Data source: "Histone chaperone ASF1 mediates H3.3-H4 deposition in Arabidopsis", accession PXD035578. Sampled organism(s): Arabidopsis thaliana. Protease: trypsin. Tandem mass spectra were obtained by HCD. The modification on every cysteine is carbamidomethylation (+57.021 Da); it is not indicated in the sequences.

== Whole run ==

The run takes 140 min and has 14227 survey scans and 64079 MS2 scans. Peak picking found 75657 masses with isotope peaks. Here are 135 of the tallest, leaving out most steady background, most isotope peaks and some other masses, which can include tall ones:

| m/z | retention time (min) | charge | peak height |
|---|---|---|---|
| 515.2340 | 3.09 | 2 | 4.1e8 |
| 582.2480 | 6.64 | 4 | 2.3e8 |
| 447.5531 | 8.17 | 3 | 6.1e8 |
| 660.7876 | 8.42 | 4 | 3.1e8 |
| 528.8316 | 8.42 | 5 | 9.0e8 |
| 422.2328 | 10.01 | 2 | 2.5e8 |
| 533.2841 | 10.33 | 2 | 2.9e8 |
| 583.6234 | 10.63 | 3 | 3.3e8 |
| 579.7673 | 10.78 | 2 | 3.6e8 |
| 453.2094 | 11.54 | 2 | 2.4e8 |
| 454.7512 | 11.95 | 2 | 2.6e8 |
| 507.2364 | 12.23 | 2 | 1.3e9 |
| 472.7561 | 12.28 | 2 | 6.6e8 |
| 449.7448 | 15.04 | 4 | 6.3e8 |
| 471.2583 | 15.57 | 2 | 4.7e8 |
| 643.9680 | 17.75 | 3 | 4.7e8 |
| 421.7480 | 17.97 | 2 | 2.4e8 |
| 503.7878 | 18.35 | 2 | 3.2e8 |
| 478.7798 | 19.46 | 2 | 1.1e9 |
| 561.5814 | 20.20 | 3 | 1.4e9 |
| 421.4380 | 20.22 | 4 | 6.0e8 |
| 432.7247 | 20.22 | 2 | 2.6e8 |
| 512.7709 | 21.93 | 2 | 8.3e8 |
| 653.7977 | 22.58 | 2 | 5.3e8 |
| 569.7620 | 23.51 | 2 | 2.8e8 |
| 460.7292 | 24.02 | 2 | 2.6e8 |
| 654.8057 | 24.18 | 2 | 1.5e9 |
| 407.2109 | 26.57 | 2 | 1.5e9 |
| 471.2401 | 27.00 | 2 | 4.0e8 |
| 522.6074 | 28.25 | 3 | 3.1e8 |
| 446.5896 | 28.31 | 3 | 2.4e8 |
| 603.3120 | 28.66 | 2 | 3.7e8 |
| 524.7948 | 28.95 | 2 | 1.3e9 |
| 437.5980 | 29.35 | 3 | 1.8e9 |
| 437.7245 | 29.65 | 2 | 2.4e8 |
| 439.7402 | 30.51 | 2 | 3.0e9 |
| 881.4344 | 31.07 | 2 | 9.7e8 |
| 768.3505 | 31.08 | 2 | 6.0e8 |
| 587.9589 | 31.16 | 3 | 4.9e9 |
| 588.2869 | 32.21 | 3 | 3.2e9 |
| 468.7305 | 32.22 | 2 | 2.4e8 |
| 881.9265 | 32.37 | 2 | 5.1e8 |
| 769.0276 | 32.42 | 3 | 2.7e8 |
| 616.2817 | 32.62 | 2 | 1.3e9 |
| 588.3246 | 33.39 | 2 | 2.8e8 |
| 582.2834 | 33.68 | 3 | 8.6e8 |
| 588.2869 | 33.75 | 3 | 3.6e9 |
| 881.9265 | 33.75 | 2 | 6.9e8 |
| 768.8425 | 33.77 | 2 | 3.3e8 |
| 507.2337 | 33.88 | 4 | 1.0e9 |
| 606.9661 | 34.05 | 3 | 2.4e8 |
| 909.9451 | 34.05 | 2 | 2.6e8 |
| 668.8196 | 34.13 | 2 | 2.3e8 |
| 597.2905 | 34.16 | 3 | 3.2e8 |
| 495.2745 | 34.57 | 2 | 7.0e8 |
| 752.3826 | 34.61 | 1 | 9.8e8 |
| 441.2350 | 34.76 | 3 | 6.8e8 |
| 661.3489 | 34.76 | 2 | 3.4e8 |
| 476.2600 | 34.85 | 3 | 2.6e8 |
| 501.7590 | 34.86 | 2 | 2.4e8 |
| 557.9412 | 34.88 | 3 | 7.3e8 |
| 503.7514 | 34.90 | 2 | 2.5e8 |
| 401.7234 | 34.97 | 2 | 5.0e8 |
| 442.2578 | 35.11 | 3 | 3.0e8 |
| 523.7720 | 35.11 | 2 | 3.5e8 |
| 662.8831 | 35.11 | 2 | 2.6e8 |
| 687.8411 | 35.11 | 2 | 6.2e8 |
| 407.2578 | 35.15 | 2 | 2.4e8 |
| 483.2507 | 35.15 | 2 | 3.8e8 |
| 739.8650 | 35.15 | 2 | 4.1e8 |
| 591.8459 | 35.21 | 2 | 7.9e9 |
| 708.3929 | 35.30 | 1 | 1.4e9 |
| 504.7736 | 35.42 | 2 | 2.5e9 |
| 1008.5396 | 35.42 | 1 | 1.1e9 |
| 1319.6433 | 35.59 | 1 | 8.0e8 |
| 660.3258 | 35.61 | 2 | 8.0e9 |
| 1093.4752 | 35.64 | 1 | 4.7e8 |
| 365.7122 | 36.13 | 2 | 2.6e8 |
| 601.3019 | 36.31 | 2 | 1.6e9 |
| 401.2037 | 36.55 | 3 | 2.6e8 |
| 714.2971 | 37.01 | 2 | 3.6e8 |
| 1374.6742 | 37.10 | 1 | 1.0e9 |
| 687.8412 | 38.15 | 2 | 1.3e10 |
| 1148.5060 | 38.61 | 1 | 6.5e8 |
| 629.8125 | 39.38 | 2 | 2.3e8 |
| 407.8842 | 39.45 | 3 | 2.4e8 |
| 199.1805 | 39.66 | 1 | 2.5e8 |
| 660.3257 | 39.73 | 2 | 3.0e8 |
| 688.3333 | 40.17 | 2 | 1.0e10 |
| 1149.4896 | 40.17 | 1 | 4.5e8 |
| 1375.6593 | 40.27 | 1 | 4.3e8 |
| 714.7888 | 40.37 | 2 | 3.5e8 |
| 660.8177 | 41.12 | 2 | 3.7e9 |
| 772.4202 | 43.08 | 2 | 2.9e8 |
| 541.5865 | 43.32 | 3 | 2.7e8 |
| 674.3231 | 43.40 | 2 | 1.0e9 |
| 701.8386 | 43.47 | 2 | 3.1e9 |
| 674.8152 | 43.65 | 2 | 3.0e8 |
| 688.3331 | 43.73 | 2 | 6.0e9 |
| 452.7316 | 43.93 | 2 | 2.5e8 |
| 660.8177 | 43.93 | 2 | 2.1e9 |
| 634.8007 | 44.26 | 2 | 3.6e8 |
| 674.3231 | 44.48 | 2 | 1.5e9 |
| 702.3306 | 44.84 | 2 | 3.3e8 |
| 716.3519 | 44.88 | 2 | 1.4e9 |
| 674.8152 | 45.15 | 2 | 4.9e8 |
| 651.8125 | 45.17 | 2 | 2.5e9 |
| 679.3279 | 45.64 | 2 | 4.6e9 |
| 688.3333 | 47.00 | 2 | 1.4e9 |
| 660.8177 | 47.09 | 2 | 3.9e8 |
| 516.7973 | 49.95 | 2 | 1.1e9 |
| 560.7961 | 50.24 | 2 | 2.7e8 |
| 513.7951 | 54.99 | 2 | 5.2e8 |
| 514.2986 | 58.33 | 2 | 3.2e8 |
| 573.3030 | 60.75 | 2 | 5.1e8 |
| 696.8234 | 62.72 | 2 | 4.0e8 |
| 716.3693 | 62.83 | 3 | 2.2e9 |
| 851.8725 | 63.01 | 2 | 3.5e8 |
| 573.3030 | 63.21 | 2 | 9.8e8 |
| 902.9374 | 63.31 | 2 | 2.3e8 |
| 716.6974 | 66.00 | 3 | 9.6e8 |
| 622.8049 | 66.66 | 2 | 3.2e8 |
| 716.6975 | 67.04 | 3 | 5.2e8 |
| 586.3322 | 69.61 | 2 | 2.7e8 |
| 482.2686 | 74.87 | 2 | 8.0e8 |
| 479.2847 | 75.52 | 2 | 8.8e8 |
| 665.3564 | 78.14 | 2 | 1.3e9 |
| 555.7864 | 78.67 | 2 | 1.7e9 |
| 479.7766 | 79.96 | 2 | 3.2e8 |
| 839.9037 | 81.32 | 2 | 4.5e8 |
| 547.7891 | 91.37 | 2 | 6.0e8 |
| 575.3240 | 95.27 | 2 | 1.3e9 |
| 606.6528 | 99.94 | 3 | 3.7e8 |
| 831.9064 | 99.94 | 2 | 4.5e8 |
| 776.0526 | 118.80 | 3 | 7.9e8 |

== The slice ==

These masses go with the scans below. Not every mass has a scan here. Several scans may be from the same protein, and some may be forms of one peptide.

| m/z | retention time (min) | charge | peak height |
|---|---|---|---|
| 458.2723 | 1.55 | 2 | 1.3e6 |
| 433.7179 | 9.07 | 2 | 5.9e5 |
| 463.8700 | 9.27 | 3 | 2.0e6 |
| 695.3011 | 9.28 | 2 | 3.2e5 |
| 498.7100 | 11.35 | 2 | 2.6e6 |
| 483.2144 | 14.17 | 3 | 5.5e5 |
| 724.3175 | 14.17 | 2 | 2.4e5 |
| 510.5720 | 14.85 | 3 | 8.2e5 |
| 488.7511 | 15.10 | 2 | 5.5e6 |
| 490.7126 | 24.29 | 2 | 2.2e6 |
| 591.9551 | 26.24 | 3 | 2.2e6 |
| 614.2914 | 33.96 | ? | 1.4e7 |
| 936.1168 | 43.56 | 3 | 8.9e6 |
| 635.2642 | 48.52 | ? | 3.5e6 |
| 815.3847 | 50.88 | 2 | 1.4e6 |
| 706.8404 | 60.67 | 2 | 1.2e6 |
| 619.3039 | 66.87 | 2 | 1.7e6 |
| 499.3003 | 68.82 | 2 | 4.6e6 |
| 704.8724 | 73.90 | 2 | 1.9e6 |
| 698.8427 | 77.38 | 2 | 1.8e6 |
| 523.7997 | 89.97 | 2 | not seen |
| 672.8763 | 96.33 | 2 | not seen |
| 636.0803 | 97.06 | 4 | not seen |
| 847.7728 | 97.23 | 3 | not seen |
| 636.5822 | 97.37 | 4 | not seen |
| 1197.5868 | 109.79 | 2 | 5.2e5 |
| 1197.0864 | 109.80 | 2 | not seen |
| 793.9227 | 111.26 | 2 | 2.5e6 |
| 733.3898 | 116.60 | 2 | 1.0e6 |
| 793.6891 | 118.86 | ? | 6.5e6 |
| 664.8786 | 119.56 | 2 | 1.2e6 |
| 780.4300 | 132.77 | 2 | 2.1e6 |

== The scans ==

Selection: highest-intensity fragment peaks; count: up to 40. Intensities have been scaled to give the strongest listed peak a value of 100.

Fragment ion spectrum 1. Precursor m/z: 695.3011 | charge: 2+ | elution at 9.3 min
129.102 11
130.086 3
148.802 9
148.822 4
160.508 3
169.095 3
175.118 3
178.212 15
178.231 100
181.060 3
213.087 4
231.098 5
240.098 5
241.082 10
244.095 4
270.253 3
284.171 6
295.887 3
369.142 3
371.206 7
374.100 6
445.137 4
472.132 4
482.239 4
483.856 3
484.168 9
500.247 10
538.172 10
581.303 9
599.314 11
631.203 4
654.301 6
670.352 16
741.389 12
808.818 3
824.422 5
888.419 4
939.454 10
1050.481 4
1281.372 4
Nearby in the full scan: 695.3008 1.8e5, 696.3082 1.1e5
Suggested sequence: EEQDM[Oxidation]AAVESHK (near certain, 99%)
From: 3-ketoacyl-CoA thiolase 5, peroxisomal (KAT5, Q570C8)
Matched peaks:
- 129.102: y(1)-H2O
- 130.086: y(1)-NH3
- 231.098: a(2)
- 241.082: b(2)-H2O
- 284.171: y(2)
- 369.142: b(3)-H2O
- 371.206: y(3)
- 482.239: y(4)-H2O
- 484.168: b(4)-H2O
- 500.247: y(4)
- 581.303: y(5)-H2O
- 599.314: y(5)
- 631.203: b(5)-H2O
- 670.352: y(6)
- 741.389: y(7)
- 824.422: y(8)-CH4SO
- 888.419: y(8)
- 939.454: y(9)-CH4SO

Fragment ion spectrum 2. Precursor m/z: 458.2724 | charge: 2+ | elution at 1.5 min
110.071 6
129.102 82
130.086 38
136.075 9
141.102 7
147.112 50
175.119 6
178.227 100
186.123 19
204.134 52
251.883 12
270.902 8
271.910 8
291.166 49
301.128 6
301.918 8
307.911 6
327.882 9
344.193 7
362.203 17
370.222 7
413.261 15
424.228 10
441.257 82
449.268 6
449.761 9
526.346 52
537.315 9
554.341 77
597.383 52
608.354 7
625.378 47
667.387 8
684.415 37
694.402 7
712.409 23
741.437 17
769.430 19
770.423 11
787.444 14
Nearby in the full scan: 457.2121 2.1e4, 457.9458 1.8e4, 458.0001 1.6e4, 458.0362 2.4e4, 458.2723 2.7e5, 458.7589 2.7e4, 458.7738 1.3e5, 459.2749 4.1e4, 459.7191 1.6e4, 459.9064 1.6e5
Suggested sequence: RAAAAIASGK (near certain, 99%)
From: 3-ketoacyl-CoA thiolase 5, peroxisomal (KAT5, Q570C8)
Matched peaks:
- 129.102: y(1)-H2O
- 130.086: y(1)-NH3
- 147.112: y(1)
- 186.123: y(2)-H2O
- 204.134: y(2)
- 291.166: y(3)
- 344.193: y(4)-H2O
- 362.203: y(4)
- 370.222: b(4)
- 413.261: a(5)
- 424.228: b(5)-NH3
- 441.257: b(5)
- 449.268: parent-H2O²⁺
- 449.761: parent-NH3²⁺
- 526.346: a(6)
- 537.315: b(6)-NH3
- 554.341: b(6)
- 597.383: a(7)
- 608.354: b(7)-NH3
- 625.378: b(7)
- 684.415: a(8)
- 694.402: b(8)-H2O
- 712.409: b(8)
- 741.437: a(9)
- 769.430: b(9)

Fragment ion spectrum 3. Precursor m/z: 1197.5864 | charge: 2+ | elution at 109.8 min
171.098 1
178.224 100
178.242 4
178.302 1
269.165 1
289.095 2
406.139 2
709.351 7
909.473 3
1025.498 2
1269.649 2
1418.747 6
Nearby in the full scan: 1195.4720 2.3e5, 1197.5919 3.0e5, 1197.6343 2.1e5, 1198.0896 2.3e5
Suggested sequence: GTSCQVVENPALLDSIGYLNDK selected as M+1 (toss-up, 60%)
From: hypothetical protein (AT9943_LOCUS1842, A0A7G2DWC5), if the peptide is right
Matched peaks:
- 406.139: b(4)
- 709.351: y(6)
- 909.473: y(8)
- 1418.747: y(13)

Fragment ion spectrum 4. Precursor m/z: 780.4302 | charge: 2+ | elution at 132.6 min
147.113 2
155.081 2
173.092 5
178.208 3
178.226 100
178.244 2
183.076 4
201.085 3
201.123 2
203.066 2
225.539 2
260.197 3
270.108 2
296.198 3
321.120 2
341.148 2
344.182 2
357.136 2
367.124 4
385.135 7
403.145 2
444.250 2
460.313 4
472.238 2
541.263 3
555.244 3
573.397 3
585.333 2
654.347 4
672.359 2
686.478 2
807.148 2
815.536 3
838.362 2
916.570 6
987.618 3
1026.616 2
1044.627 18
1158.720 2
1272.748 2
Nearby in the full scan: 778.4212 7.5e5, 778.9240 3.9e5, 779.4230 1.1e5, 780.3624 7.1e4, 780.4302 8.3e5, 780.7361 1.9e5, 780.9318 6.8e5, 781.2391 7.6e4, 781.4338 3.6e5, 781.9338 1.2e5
Suggested sequence: EASDLGATELLSILK (near certain, 99%)
From: Uncharacterized protein (At1g18850, A0A178WBE8)
Matched peaks:
- 147.113: y(1)
- 173.092: a(2)
- 183.076: b(2)-H2O
- 201.085: b(2)
- 260.197: y(2)
- 270.108: b(3)-H2O
- 344.182: TEL internal
- 385.135: b(4)-H2O
- 403.145: b(4)
- 460.313: y(4)
- 555.244: b(6)-H2O
- 573.397: y(5)
- 686.478: y(6)
- 916.570: y(8)
- 987.618: y(9)
- 1026.616: y(10)-H2O
- 1044.627: y(10)
- 1272.748: y(12)

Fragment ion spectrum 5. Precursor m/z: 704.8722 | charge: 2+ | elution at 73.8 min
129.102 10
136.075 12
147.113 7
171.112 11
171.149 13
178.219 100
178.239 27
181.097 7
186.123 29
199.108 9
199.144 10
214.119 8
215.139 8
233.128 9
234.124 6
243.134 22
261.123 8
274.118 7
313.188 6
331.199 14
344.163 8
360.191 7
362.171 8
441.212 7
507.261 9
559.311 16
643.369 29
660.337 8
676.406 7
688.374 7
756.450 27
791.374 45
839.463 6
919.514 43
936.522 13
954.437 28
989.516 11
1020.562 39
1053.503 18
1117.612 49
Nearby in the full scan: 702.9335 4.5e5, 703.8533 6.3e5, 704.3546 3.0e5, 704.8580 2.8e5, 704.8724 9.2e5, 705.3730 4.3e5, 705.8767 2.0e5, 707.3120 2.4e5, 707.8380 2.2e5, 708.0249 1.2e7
Suggested sequence: GSFPTYLGRPWK (near certain, 99%)
From: Pectinesterase/pectinesterase inhibitor 3 (PME3, O49006)
Matched peaks:
- 129.102: y(1)-H2O
- 136.075: Y immonium
- 147.113: y(1)
- 274.118: b(3)-H2O
- 344.163: PTY-H2O internal
- 362.171: PTY internal
- 559.311: y(9)²⁺
- 643.369: y(5)
- 688.374: PTYLGR internal
- 756.450: y(6)
- 919.514: y(7)
- 1020.562: y(8)
- 1117.612: y(9)

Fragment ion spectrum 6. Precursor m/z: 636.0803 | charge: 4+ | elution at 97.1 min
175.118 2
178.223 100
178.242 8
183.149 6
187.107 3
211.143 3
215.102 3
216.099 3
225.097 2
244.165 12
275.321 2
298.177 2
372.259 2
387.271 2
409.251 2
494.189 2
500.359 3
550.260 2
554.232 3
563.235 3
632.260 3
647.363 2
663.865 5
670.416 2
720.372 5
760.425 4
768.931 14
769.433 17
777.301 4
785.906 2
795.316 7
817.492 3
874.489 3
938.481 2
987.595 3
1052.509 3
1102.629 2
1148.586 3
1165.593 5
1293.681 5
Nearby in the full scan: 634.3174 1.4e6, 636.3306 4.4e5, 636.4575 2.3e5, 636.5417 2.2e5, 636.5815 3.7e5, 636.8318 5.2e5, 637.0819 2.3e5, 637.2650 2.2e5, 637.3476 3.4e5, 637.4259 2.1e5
Suggested sequence: VDSQSDYPIPLSHDGIFANLKPK (near certain, 99%)
From: Uncharacterized protein (At1g18850, A0A178WBE8)
Matched peaks:
- 187.107: a(2)
- 215.102: b(2)
- 244.165: y(2)
- 298.177: PLS internal
- 372.259: y(3)
- 409.251: y(7)²⁺
- 494.189: QSDY internal
- 550.260: PLSHD internal
- 632.260: b(6)
- 663.865: y(12)²⁺
- 670.416: y(6)
- 760.425: y(14)-NH3²⁺
- 768.931: y(14)²⁺
- 769.433: y(14)²⁺ 13C
- 777.301: b(7)-H2O
- 795.316: b(7)
- 817.492: y(7)
- 987.595: y(9)
- 1102.629: y(10)

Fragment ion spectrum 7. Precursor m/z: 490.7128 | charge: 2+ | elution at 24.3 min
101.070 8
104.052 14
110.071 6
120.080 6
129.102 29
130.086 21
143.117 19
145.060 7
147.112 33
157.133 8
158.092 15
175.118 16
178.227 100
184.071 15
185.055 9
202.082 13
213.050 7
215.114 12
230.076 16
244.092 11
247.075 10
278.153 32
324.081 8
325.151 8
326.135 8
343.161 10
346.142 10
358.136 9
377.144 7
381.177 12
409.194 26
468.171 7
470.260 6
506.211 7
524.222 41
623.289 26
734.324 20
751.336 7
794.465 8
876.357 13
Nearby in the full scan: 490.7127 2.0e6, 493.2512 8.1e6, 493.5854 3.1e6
Suggested sequence: NDQVDMMK (near certain, 99%)
From: Nucleic acid-binding, OB-fold-like protein (At1g10590, Q9XIJ0)
Matched peaks:
- 101.070: Q immonium
- 104.052: M immonium
- 129.102: y(1)-H2O
- 130.086: y(1)-NH3
- 147.112: y(1)
- 202.082: a(2)
- 213.050: b(2)-NH3
- 230.076: b(2)
- 244.092: DQ internal
- 247.075: DM internal
- 278.153: y(2)
- 343.161: DQV internal
- 346.142: VDM internal
- 358.136: b(3)
- 409.194: y(3)
- 506.211: y(4)-H2O
- 524.222: y(4)
- 623.289: y(5)
- 734.324: y(6)-NH3

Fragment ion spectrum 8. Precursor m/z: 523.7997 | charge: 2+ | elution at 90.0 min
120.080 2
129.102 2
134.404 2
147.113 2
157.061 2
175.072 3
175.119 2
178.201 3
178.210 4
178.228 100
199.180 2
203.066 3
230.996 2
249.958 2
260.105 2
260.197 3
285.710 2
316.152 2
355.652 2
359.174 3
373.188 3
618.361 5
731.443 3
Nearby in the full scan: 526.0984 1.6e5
Suggested sequence: SDLLCVVIK (very likely, 90%)
From: Uncharacterized protein (At1g18850, A0A178WBE8)
Matched peaks:
- 129.102: y(1)-H2O
- 147.113: y(1)
- 175.072: a(2)
- 203.066: b(2)
- 260.197: y(2)
- 316.152: b(3)
- 618.361: y(5)
- 731.443: y(6)

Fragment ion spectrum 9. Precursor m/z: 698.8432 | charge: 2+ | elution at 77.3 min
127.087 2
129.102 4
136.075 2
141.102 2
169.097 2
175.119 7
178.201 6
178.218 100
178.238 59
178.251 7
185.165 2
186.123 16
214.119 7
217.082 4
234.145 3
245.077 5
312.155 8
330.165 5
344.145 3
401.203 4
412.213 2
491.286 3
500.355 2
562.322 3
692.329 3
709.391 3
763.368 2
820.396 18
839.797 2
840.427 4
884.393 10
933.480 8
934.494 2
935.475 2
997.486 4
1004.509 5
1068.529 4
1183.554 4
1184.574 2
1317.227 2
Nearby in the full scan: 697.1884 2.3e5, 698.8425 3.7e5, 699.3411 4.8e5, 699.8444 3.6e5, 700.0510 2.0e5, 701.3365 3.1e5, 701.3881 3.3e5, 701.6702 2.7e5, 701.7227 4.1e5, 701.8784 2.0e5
Suggested sequence: NVDEVMFASAVSK (very likely, 90%)
From: Uncharacterized protein (At1g18850, A0A178WBE8)
Matched peaks:
- 129.102: y(1)-H2O
- 186.123: a(2)
- 214.119: b(2)
- 234.145: y(2)
- 412.213: y(8)-NH3²⁺
- 491.286: y(5)
- 562.322: y(6)
- 709.391: y(7)
- 840.427: y(8)
- 1068.529: y(10)
- 1183.554: y(11)

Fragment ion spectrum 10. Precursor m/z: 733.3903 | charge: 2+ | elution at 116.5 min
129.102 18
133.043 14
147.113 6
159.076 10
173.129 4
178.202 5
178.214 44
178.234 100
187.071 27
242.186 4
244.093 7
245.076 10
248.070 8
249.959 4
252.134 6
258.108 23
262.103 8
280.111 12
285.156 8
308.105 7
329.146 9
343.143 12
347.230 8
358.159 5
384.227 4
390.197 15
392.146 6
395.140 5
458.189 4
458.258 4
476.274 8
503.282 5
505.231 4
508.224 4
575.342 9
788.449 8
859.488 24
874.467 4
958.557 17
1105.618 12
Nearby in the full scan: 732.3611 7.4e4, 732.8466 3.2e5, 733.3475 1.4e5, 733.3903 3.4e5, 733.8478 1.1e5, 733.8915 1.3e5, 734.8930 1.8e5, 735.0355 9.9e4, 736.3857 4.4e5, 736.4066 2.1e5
Suggested sequence: LSCFVANVVESLK (near certain, 99%)
From: Uncharacterized protein (At1g18850, A0A178WBE8)
Matched peaks:
- 129.102: y(1)-H2O
- 133.043: C(cam) immonium
- 147.113: y(1)
- 173.129: a(2)
- 242.186: y(2)-H2O
- 285.156: VAN internal
- 343.143: b(3)-H2O
- 347.230: y(3)
- 384.227: VANV internal
- 395.140: SCF internal
- 458.258: y(4)-H2O
- 476.274: y(4)
- 508.224: b(4)
- 575.342: y(5)
- 788.449: y(7)
- 859.488: y(8)
- 958.557: y(9)
- 1105.618: y(10)

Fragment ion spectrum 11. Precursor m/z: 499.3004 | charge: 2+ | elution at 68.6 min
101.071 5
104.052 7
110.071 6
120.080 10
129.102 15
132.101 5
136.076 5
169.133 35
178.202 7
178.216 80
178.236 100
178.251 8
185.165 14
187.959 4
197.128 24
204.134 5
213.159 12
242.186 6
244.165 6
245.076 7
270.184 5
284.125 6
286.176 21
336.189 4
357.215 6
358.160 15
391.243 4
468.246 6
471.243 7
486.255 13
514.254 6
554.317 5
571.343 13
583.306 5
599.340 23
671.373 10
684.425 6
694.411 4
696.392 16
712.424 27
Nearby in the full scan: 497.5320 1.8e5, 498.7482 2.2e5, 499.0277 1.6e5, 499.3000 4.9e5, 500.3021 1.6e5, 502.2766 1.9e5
Suggested sequence: LKDEIIPVA (near certain, 99%)
From: 3-ketoacyl-CoA thiolase 5, peroxisomal (KAT5, Q570C8)
Matched peaks:
- 242.186: b(2)
- 286.176: y(3)
- 357.215: b(3)
- 468.246: b(4)-H2O
- 486.255: b(4)
- 571.343: a(5)
- 599.340: b(5)
- 684.425: a(6)
- 694.411: b(6)-H2O
- 712.424: b(6)

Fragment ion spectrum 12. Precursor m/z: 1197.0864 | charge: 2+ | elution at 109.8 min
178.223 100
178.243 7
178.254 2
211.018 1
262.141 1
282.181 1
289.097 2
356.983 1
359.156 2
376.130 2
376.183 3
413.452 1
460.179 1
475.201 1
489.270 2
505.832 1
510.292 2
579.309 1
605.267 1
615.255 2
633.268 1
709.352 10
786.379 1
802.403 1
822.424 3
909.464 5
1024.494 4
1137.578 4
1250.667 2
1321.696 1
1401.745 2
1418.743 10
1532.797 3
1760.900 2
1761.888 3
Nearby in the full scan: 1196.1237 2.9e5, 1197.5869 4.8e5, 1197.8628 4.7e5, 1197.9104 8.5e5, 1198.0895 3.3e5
Suggested sequence: GTSCQVVENPALLDSIGYLNDK (near certain, 99%)
From: hypothetical protein (AT9943_LOCUS1842, A0A7G2DWC5)
Matched peaks:
- 262.141: y(2)
- 282.181: PAL internal
- 359.156: y(3)-NH3
- 376.130: SCQ internal
- 376.183: y(3)
- 489.270: y(4)
- 510.292: PALLD internal
- 605.267: a(6)
- 615.255: b(6)-H2O
- 633.268: b(6)
- 709.352: y(6)
- 822.424: y(7)
- 909.464: y(8)
- 1024.494: y(9)
- 1137.578: y(10)
- 1250.667: y(11)
- 1321.696: y(12)
- 1401.745: y(13)-NH3
- 1418.743: y(13)
- 1532.797: y(14)
- 1760.900: y(16)

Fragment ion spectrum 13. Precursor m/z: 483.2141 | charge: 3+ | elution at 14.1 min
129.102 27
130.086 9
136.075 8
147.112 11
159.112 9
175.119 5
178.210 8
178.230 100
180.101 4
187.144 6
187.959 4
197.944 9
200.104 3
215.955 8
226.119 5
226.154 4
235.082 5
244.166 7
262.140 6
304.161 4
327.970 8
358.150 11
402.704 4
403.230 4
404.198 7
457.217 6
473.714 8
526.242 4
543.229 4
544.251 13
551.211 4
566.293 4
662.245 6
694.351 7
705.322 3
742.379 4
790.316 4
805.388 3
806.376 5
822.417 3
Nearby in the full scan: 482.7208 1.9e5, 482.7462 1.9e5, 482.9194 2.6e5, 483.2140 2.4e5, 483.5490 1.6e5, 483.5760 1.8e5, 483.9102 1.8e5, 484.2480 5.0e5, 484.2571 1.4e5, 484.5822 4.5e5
Suggested sequence: GYHVSPQQCEDK (near certain, 99%)
From: hypothetical protein (AT9943_LOCUS1842, A0A7G2DWC5)
Matched peaks:
- 129.102: y(1)-H2O
- 130.086: y(1)-NH3
- 136.075: Y immonium
- 147.112: y(1)
- 262.140: y(2)
- 358.150: b(3)
- 457.217: b(4)
- 526.242: b(5)-H2O
- 544.251: b(5)
- 551.211: y(4)
- 662.245: y(5)-NH3

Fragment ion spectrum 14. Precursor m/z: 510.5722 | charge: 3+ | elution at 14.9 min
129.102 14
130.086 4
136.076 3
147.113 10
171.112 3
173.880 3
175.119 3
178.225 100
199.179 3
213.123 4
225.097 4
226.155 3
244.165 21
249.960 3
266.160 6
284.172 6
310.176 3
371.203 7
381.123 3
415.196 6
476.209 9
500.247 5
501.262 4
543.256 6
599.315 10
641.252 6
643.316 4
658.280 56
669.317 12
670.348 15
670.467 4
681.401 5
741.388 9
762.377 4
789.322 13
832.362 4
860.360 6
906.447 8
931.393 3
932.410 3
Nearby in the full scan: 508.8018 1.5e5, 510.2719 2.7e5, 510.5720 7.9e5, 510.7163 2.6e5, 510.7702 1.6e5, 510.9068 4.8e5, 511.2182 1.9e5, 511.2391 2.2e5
Against scan 1, this peptide measures about 140.11 Da heavier. The peaks in common include that scan's y(2), y(3), y(4), y(5), y(6) and y(7).
Suggested sequence: REEQDMAAVESHK (near certain, 99%)
From: 3-ketoacyl-CoA thiolase 5, peroxisomal (KAT5, Q570C8)
Matched peaks:
- 129.102: y(1)-H2O
- 130.086: y(1)-NH3
- 147.113: y(1)
- 171.112: AV internal
- 225.097: SH internal
- 266.160: y(2)-H2O
- 284.172: y(2)
- 371.203: y(3)
- 415.196: b(3)
- 500.247: y(4)
- 543.256: b(4)
- 599.315: y(5)
- 641.252: b(5)-NH3
- 658.280: b(5)
- 670.348: y(6)
- 741.388: y(7)
- 789.322: b(6)
- 832.362: a(7)
- 860.360: b(7)
- 931.393: b(8)

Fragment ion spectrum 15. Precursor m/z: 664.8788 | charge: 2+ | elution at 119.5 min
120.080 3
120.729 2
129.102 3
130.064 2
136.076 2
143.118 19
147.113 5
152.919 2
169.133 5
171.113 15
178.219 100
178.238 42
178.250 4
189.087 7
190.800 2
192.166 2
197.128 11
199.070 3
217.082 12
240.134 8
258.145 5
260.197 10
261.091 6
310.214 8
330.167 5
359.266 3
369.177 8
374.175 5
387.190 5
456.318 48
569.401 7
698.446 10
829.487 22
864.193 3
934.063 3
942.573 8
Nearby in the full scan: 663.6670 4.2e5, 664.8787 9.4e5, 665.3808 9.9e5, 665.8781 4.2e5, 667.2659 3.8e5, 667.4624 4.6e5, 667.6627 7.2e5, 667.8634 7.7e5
Suggested sequence: GLSEIMEIPVLK (near certain, 99%)
From: Large ribosomal subunit protein bL31c (RPL31, Q9FWS4)
Matched peaks:
- 129.102: y(1)-H2O
- 143.118: a(2)
- 147.113: y(1)
- 169.133: PV-CO internal
- 171.113: b(2)
- 189.087: SE-CO internal
- 197.128: PV internal
- 199.070: SE-H2O internal
- 217.082: SE internal
- 240.134: b(3)-H2O
- 258.145: b(3)
- 260.197: y(2)
- 261.091: ME internal
- 310.214: IPV internal
- 330.167: LSE internal
- 359.266: y(3)
- 369.177: b(4)-H2O
- 374.175: EIM internal
- 387.190: b(4)
- 456.318: y(4)
- 569.401: y(5)
- 698.446: y(6)
- 829.487: y(7)
- 942.573: y(8)

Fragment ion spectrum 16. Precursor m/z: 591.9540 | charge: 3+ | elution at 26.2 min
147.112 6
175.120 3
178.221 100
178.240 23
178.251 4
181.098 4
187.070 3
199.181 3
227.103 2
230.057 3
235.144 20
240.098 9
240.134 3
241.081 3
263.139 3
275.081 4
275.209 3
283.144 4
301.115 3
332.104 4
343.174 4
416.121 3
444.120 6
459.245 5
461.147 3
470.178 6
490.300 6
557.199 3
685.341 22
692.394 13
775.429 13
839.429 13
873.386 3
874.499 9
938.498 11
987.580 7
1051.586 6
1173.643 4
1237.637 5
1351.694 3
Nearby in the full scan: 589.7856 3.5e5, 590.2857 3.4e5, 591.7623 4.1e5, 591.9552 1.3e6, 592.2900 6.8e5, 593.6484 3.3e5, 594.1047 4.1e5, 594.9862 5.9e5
Suggested sequence: VYCNGELVM[Oxidation]TTGGTKK (near certain, 99%)
From: Large ribosomal subunit protein bL31c (RPL31, Q9FWS4)
Matched peaks:
- 147.112: y(1)
- 235.144: a(2)
- 263.139: b(2)
- 275.209: y(2)
- 301.115: NGE internal
- 332.104: CNG internal
- 461.147: CNGE internal
- 490.300: y(5)
- 692.394: y(7)
- 775.429: y(8)-CH4SO
- 839.429: y(8)
- 874.499: y(9)-CH4SO
- 938.498: y(9)
- 987.580: y(10)-CH4SO
- 1051.586: y(10)
- 1173.643: y(12)-CH4SO
- 1237.637: y(12)
- 1351.694: y(13)

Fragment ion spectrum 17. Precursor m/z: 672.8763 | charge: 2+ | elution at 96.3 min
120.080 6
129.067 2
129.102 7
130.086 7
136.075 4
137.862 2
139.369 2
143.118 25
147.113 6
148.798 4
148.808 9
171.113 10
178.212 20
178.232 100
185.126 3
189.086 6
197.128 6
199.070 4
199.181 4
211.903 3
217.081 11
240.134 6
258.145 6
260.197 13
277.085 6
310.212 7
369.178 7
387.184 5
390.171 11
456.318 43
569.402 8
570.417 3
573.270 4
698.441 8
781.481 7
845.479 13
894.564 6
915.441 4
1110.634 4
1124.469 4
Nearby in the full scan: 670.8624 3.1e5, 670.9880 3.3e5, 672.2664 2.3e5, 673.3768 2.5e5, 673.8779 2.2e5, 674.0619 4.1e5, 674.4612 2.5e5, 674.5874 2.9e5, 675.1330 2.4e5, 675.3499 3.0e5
Relative to scan 15, this peptide measures about 16.00 Da heavier. The peaks in common include scan 15's b(2), b(3), b(4), y(1), y(2), y(4), y(5) and y(6). Moved by the same mass: that scan's y(7) to 845.479.
Suggested sequence: GLSEIM[Oxidation]EIPVLK (near certain, 99%)
From: Large ribosomal subunit protein bL31c (RPL31, Q9FWS4)
Matched peaks:
- 129.102: y(1)-H2O
- 130.086: y(1)-NH3
- 143.118: a(2)
- 147.113: y(1)
- 171.113: b(2)
- 240.134: b(3)-H2O
- 258.145: b(3)
- 260.197: y(2)
- 310.212: IPV internal
- 369.178: b(4)-H2O
- 387.184: b(4)
- 390.171: EIM[Oxidation] internal
- 456.318: y(4)
- 569.402: y(5)
- 698.441: y(6)
- 781.481: y(7)-CH4SO
- 845.479: y(7)
- 894.564: y(8)-CH4SO
- 1110.634: y(10)-CH4SO

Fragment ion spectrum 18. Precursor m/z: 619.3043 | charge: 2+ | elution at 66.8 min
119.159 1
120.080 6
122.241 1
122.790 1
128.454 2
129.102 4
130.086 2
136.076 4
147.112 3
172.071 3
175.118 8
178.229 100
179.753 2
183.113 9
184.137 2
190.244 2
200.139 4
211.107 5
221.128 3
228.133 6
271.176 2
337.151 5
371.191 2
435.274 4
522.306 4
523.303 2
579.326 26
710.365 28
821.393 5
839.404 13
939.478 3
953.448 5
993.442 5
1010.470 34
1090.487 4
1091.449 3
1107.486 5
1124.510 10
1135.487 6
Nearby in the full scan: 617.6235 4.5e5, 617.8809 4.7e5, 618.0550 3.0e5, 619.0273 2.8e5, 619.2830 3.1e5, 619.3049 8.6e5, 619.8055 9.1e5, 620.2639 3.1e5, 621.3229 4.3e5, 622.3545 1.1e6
Suggested sequence: LNGNEMGSFIR (near certain, 99%)
From: Uncharacterized protein (At1g18850, A0A178WBE8)
Matched peaks:
- 120.080: F immonium
- 172.071: NG internal
- 175.118: y(1)
- 200.139: a(2)
- 211.107: b(2)-NH3
- 228.133: b(2)
- 271.176: y(2)-NH3
- 435.274: y(3)
- 522.306: y(4)
- 579.326: y(5)
- 710.365: y(6)
- 821.393: y(7)-H2O
- 839.404: y(7)
- 953.448: y(8)
- 993.442: y(9)-NH3
- 1010.470: y(9)
- 1107.486: y(10)-NH3
- 1124.510: y(10)

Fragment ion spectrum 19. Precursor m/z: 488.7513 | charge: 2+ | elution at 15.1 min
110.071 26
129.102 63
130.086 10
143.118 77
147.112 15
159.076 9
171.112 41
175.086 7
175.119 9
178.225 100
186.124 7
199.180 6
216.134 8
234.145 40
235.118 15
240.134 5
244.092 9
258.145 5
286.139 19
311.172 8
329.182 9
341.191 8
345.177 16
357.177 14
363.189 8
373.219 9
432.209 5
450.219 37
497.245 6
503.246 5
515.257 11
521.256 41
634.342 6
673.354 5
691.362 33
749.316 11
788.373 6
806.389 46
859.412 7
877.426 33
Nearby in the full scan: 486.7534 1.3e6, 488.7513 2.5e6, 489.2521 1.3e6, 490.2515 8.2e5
Suggested sequence: VADGLASESK (near certain, 99%)
From: Uncharacterized protein (At1g18850, A0A178WBE8)
Matched peaks:
- 129.102: y(1)-H2O
- 130.086: y(1)-NH3
- 143.118: a(2)
- 147.112: y(1)
- 159.076: AS internal
- 171.112: b(2)
- 216.134: y(2)-H2O
- 234.145: y(2)
- 244.092: ADG internal
- 258.145: a(3)
- 286.139: b(3)
- 329.182: GLAS internal
- 345.177: y(3)-H2O
- 357.177: ADGL internal
- 363.189: y(3)
- 432.209: y(4)-H2O
- 450.219: y(4)
- 503.246: y(5)-H2O
- 521.256: y(5)
- 634.342: y(6)
- 673.354: y(7)-H2O
- 691.362: y(7)
- 788.373: y(8)-H2O
- 806.389: y(8)
- 859.412: y(9)-H2O
- 877.426: y(9)

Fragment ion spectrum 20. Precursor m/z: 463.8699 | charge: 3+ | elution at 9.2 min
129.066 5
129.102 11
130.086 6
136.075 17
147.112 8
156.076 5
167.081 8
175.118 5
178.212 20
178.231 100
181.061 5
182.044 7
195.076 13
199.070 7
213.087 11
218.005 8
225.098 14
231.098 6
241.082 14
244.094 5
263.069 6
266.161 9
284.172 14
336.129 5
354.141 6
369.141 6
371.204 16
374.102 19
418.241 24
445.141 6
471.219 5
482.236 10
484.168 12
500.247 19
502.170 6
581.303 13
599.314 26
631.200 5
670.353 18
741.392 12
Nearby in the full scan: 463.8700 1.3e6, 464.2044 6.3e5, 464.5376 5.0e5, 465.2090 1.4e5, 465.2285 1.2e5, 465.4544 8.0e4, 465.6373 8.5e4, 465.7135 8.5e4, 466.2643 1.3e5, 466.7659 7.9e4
The same neutral mass as scan 1, in a different charge state and at about the same time. Recurring here: that scan's y(2), y(3), y(4), y(5), y(6) and y(7).
Suggested sequence: EEQDM[Oxidation]AAVESHK (near certain, 99%)
From: 3-ketoacyl-CoA thiolase 5, peroxisomal (KAT5, Q570C8)
Matched peaks:
- 129.102: y(1)-H2O
- 130.086: y(1)-NH3
- 147.112: y(1)
- 231.098: a(2)
- 241.082: b(2)-H2O
- 266.161: y(2)-H2O
- 284.172: y(2)
- 336.129: ESH-H2O internal
- 354.141: ESH internal
- 369.141: b(3)-H2O
- 371.204: y(3)
- 482.236: y(4)-H2O
- 484.168: b(4)-H2O
- 500.247: y(4)
- 581.303: y(5)-H2O
- 599.314: y(5)
- 631.200: b(5)-H2O
- 670.353: y(6)
- 741.392: y(7)

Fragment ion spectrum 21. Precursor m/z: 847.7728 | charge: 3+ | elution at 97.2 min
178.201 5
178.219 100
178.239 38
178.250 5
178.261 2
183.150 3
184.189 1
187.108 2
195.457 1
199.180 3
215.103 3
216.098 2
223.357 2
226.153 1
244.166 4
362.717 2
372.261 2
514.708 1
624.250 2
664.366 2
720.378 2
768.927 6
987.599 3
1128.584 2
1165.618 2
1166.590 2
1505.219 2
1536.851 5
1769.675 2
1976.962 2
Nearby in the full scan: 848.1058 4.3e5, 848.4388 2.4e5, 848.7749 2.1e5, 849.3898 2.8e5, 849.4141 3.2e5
The same neutral mass as scan 6, at another charge and at about the same time. Recurring here: that scan's b(2), y(2), y(3), y(9) and y(14)²⁺.
Suggested sequence: VDSQSDYPIPLSHDGIFANLKPK (toss-up, 60%)
From: Uncharacterized protein (At1g18850, A0A178WBE8), if the peptide is right
Matched peaks:
- 187.108: a(2)
- 215.103: b(2)
- 226.153: y(2)-H2O
- 244.166: y(2)
- 372.261: y(3)
- 768.927: y(14)²⁺
- 987.599: y(9)
- 1536.851: y(14)

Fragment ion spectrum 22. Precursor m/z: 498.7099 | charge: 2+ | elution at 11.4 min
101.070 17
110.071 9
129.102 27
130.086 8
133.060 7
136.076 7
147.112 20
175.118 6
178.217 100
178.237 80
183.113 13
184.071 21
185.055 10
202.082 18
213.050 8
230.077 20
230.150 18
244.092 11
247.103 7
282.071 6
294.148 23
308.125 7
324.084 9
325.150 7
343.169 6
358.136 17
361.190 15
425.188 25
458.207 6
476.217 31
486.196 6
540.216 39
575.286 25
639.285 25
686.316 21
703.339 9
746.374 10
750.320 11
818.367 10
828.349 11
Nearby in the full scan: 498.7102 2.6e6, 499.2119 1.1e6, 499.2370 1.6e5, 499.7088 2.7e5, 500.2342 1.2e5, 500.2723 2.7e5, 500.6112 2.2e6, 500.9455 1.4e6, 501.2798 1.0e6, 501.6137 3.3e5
Compared with scan 7, the neutral mass is about 15.99 Da heavier. Recurring here: scan 7's b(2), b(3) and y(1). Moved by the same mass: that scan's y(2) to 294.148, y(3) to 425.188, y(4) to 540.216, y(5) to 639.285.
Suggested sequence: NDQVDMM[Oxidation]K (very likely, 95%); else NDQVDM[Oxidation]MK (long shot, 5%)
Positional isomers that this scan does not fully resolve.
From: Nucleic acid-binding, OB-fold-like protein (At1g10590, Q9XIJ0)
Matched peaks, taking the likeliest candidate:
- 101.070: Q immonium
- 129.102: y(1)-H2O
- 130.086: y(1)-NH3
- 147.112: y(1)
- 202.082: a(2)
- 213.050: b(2)-NH3
- 230.077: b(2)
- 230.150: y(2)-CH4SO
- 294.148: y(2)
- 358.136: b(3)
- 361.190: y(3)-CH4SO
- 425.188: y(3)
- 476.217: y(4)-CH4SO
- 540.216: y(4)
- 575.286: y(5)-CH4SO
- 639.285: y(5)
- 750.320: y(6)-NH3
- 818.367: y(7)-CH4SO

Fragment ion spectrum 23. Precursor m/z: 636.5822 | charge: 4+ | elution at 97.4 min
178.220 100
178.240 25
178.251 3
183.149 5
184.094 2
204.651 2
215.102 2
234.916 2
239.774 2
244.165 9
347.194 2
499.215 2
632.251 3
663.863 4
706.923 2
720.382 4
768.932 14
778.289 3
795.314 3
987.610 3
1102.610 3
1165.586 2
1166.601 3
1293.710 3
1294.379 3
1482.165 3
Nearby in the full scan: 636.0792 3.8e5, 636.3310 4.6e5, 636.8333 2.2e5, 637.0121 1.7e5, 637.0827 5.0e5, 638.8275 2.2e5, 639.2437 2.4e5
Suggested sequence: VDSQSDYPIPLSHDGIFANLKPK selected as M+2 (very likely, 90%)
From: Uncharacterized protein (At1g18850, A0A178WBE8)
Matched peaks:
- 215.102: b(2)
- 244.165: y(2)
- 499.215: b(5)-H2O
- 632.251: b(6)
- 663.863: y(12)²⁺
- 768.932: y(14)²⁺
- 778.289: b(7)-NH3
- 795.314: b(7)

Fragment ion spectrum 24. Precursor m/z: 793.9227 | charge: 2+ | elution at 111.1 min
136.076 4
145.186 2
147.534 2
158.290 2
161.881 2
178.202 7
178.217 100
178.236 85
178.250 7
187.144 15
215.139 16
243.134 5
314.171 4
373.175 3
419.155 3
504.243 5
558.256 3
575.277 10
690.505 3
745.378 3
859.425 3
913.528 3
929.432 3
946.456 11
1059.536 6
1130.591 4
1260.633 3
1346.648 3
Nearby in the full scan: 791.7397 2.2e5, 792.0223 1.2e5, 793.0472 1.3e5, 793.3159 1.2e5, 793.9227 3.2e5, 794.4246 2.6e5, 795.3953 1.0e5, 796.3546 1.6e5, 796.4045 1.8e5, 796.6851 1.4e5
Suggested sequence: TLLEAISNAVANQDK (near certain, 99%)
From: Uncharacterized protein (At1g18850, A0A178WBE8)
Matched peaks:
- 187.144: a(2)
- 215.139: b(2)
- 314.171: LEA internal
- 373.175: y(3)-NH3
- 504.243: y(4)
- 558.256: y(5)-NH3
- 575.277: y(5)
- 745.378: y(7)
- 859.425: y(8)
- 929.432: y(9)-NH3
- 946.456: y(9)
- 1059.536: y(10)
- 1130.591: y(11)

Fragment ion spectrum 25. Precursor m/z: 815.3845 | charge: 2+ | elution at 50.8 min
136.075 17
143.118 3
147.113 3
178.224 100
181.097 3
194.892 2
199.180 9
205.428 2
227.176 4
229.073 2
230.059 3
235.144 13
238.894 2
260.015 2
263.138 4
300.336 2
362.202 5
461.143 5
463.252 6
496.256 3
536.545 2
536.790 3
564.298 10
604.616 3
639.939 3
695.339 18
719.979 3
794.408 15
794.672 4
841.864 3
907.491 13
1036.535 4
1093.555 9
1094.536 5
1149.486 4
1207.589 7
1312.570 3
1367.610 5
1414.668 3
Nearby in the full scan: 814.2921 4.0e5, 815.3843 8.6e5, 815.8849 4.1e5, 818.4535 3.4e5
Compared with scan 16, the neutral mass is about 144.09 Da lighter. The peaks in common include that scan's b(2) and y(1). Shifted by that mass: scan 16's y(8) to 695.339 (y(7) here), y(9) to 794.408 (y(8) here), y(10) to 907.491 (y(9) here), y(12) to 1093.555 (y(11) here), y(13) to 1207.589 (y(12) here).
Suggested sequence: VYCNGELVMTTGGTK (near certain, 99%)
From: Large ribosomal subunit protein bL31c (RPL31, Q9FWS4)
Matched peaks:
- 136.075: Y immonium
- 147.113: y(1)
- 235.144: a(2)
- 263.138: b(2)
- 362.202: y(4)
- 461.143: CNGE internal
- 463.252: y(5)
- 564.298: y(6)
- 695.339: y(7)
- 794.408: y(8)
- 907.491: y(9)
- 1036.535: y(10)
- 1093.555: y(11)
- 1207.589: y(12)

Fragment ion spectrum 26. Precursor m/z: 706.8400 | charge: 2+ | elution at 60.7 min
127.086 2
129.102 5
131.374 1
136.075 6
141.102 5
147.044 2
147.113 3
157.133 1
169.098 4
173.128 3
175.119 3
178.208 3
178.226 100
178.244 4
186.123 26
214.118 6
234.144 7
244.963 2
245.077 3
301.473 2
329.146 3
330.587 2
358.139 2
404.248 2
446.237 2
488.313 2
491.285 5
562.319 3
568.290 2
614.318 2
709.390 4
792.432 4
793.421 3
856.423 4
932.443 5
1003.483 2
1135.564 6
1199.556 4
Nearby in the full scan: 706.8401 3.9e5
Against scan 9, this peptide measures about 15.99 Da heavier. The peaks in common include that scan's b(2), y(2), y(5), y(6) and y(7). Moved by the same mass: that scan's y(8) to 856.423, y(11) to 1199.556.
Suggested sequence: NVDEVM[Oxidation]FASAVSK (near certain, 99%)
From: Uncharacterized protein (At1g18850, A0A178WBE8)
Matched peaks:
- 129.102: y(1)-H2O
- 147.113: y(1)
- 186.123: a(2)
- 214.118: b(2)
- 234.144: y(2)
- 329.146: b(3)
- 404.248: y(4)
- 491.285: y(5)
- 562.319: y(6)
- 709.390: y(7)
- 856.423: y(8)
- 1135.564: y(11)-CH4SO
- 1199.556: y(11)

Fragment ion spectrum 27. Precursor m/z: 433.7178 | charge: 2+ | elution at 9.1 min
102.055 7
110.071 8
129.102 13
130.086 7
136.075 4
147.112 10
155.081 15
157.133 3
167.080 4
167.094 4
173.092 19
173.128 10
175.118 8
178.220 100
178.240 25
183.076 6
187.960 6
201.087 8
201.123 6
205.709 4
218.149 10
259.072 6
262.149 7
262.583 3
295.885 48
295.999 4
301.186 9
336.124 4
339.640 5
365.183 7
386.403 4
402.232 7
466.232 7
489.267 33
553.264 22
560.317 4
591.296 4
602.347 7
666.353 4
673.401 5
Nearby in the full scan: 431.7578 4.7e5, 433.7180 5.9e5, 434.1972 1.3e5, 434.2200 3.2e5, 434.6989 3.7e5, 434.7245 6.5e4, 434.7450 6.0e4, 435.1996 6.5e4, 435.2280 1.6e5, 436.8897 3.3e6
Suggested sequence: EAISTM[Oxidation]AK (near certain, 99%)
From: Uncharacterized protein (At1g18850, A0A178WBE8)
Matched peaks:
- 102.055: a(1)
- 129.102: y(1)-H2O
- 130.086: y(1)-NH3
- 147.112: y(1)
- 173.092: a(2)
- 183.076: b(2)-H2O
- 201.087: b(2)
- 201.123: y(2)-NH3
- 218.149: y(2)
- 301.186: y(3)-CH4SO
- 336.124: STM[Oxidation] internal
- 365.183: y(3)
- 402.232: y(4)-CH4SO
- 466.232: y(4)
- 489.267: y(5)-CH4SO
- 553.264: y(5)
- 602.347: y(6)-CH4SO
- 666.353: y(6)

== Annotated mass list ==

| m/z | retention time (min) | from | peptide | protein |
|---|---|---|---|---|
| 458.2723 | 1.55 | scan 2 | RAAAAIASGK | KAT5 |
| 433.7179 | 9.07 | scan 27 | EAISTM[Oxidation]AK | Uncharacterized protein (A0A178WBE8) |
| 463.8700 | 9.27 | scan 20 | EEQDM[Oxidation]AAVESHK | KAT5 |
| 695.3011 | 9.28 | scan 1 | EEQDM[Oxidation]AAVESHK | KAT5 |
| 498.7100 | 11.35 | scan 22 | NDQVDMM[Oxidation]K (site uncertain) | Nucleic acid-binding, OB-fold-like protein (Q9XIJ0) |
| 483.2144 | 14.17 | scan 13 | GYHVSPQQCEDK | hypothetical protein (A0A7G2DWC5) |
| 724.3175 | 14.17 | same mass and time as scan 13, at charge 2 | GYHVSPQQCEDK | hypothetical protein (A0A7G2DWC5) |
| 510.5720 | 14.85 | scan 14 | REEQDMAAVESHK | KAT5 |
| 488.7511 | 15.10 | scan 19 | VADGLASESK | Uncharacterized protein (A0A178WBE8) |
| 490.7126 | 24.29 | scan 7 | NDQVDMMK | Nucleic acid-binding, OB-fold-like protein (Q9XIJ0) |
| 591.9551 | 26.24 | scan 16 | VYCNGELVM[Oxidation]TTGGTKK | RPL31 |
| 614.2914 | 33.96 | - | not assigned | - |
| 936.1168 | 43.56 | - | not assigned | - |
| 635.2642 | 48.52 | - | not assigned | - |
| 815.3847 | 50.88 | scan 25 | VYCNGELVMTTGGTK | RPL31 |
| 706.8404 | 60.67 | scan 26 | NVDEVM[Oxidation]FASAVSK | Uncharacterized protein (A0A178WBE8) |
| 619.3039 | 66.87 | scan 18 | LNGNEMGSFIR | Uncharacterized protein (A0A178WBE8) |
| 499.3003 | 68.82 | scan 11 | LKDEIIPVA | KAT5 |
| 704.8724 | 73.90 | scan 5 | GSFPTYLGRPWK | PME3 |
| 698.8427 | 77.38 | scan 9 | NVDEVMFASAVSK | Uncharacterized protein (A0A178WBE8) |
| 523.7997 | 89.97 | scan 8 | SDLLCVVIK | Uncharacterized protein (A0A178WBE8) |
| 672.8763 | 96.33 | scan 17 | GLSEIM[Oxidation]EIPVLK | RPL31 |
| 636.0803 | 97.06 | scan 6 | VDSQSDYPIPLSHDGIFANLKPK | Uncharacterized protein (A0A178WBE8) |
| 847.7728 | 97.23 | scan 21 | VDSQSDYPIPLSHDGIFANLKPK (uncertain) | Uncharacterized protein (A0A178WBE8), if the peptide is right |
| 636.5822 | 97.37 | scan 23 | VDSQSDYPIPLSHDGIFANLKPK selected as M+2 | Uncharacterized protein (A0A178WBE8) |
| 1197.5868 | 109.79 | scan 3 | GTSCQVVENPALLDSIGYLNDK selected as M+1 (uncertain) | hypothetical protein (A0A7G2DWC5), if the peptide is right |
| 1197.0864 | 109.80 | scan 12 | GTSCQVVENPALLDSIGYLNDK | hypothetical protein (A0A7G2DWC5) |
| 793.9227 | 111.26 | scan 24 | TLLEAISNAVANQDK | Uncharacterized protein (A0A178WBE8) |
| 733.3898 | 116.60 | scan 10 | LSCFVANVVESLK | Uncharacterized protein (A0A178WBE8) |
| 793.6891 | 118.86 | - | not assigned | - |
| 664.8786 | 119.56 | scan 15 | GLSEIMEIPVLK | RPL31 |
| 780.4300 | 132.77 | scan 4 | EASDLGATELLSILK | Uncharacterized protein (A0A178WBE8) |

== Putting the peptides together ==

- Scans 1, 2, 11, 14 and 20: 4 peptides of 3-ketoacyl-CoA thiolase 5, peroxisomal (KAT5, Q570C8). These scans cover residues 212-243 of its 457 residues.
- Scans 4, 6, 8, 9, 10, 18, 19, 23, 24, 26 and 27: 9 peptides of Uncharacterized protein (At1g18850, A0A178WBE8). These scans cover residues 2-39, 183-206, 214-221, 278-301 and 371-393 of its 399 residues. Scan 21 may belong here too.
- Scans 12 and 13: 2 peptides of hypothetical protein (AT9943_LOCUS1842, A0A7G2DWC5). These scans cover residues 168-179 and 197-218 of its 1014 residues. Scan 3 may belong here too.
- Scans 15, 16, 17 and 25: 3 peptides of Large ribosomal subunit protein bL31c (RPL31, Q9FWS4). These scans cover residues 63-78 and 115-126 of its 144 residues.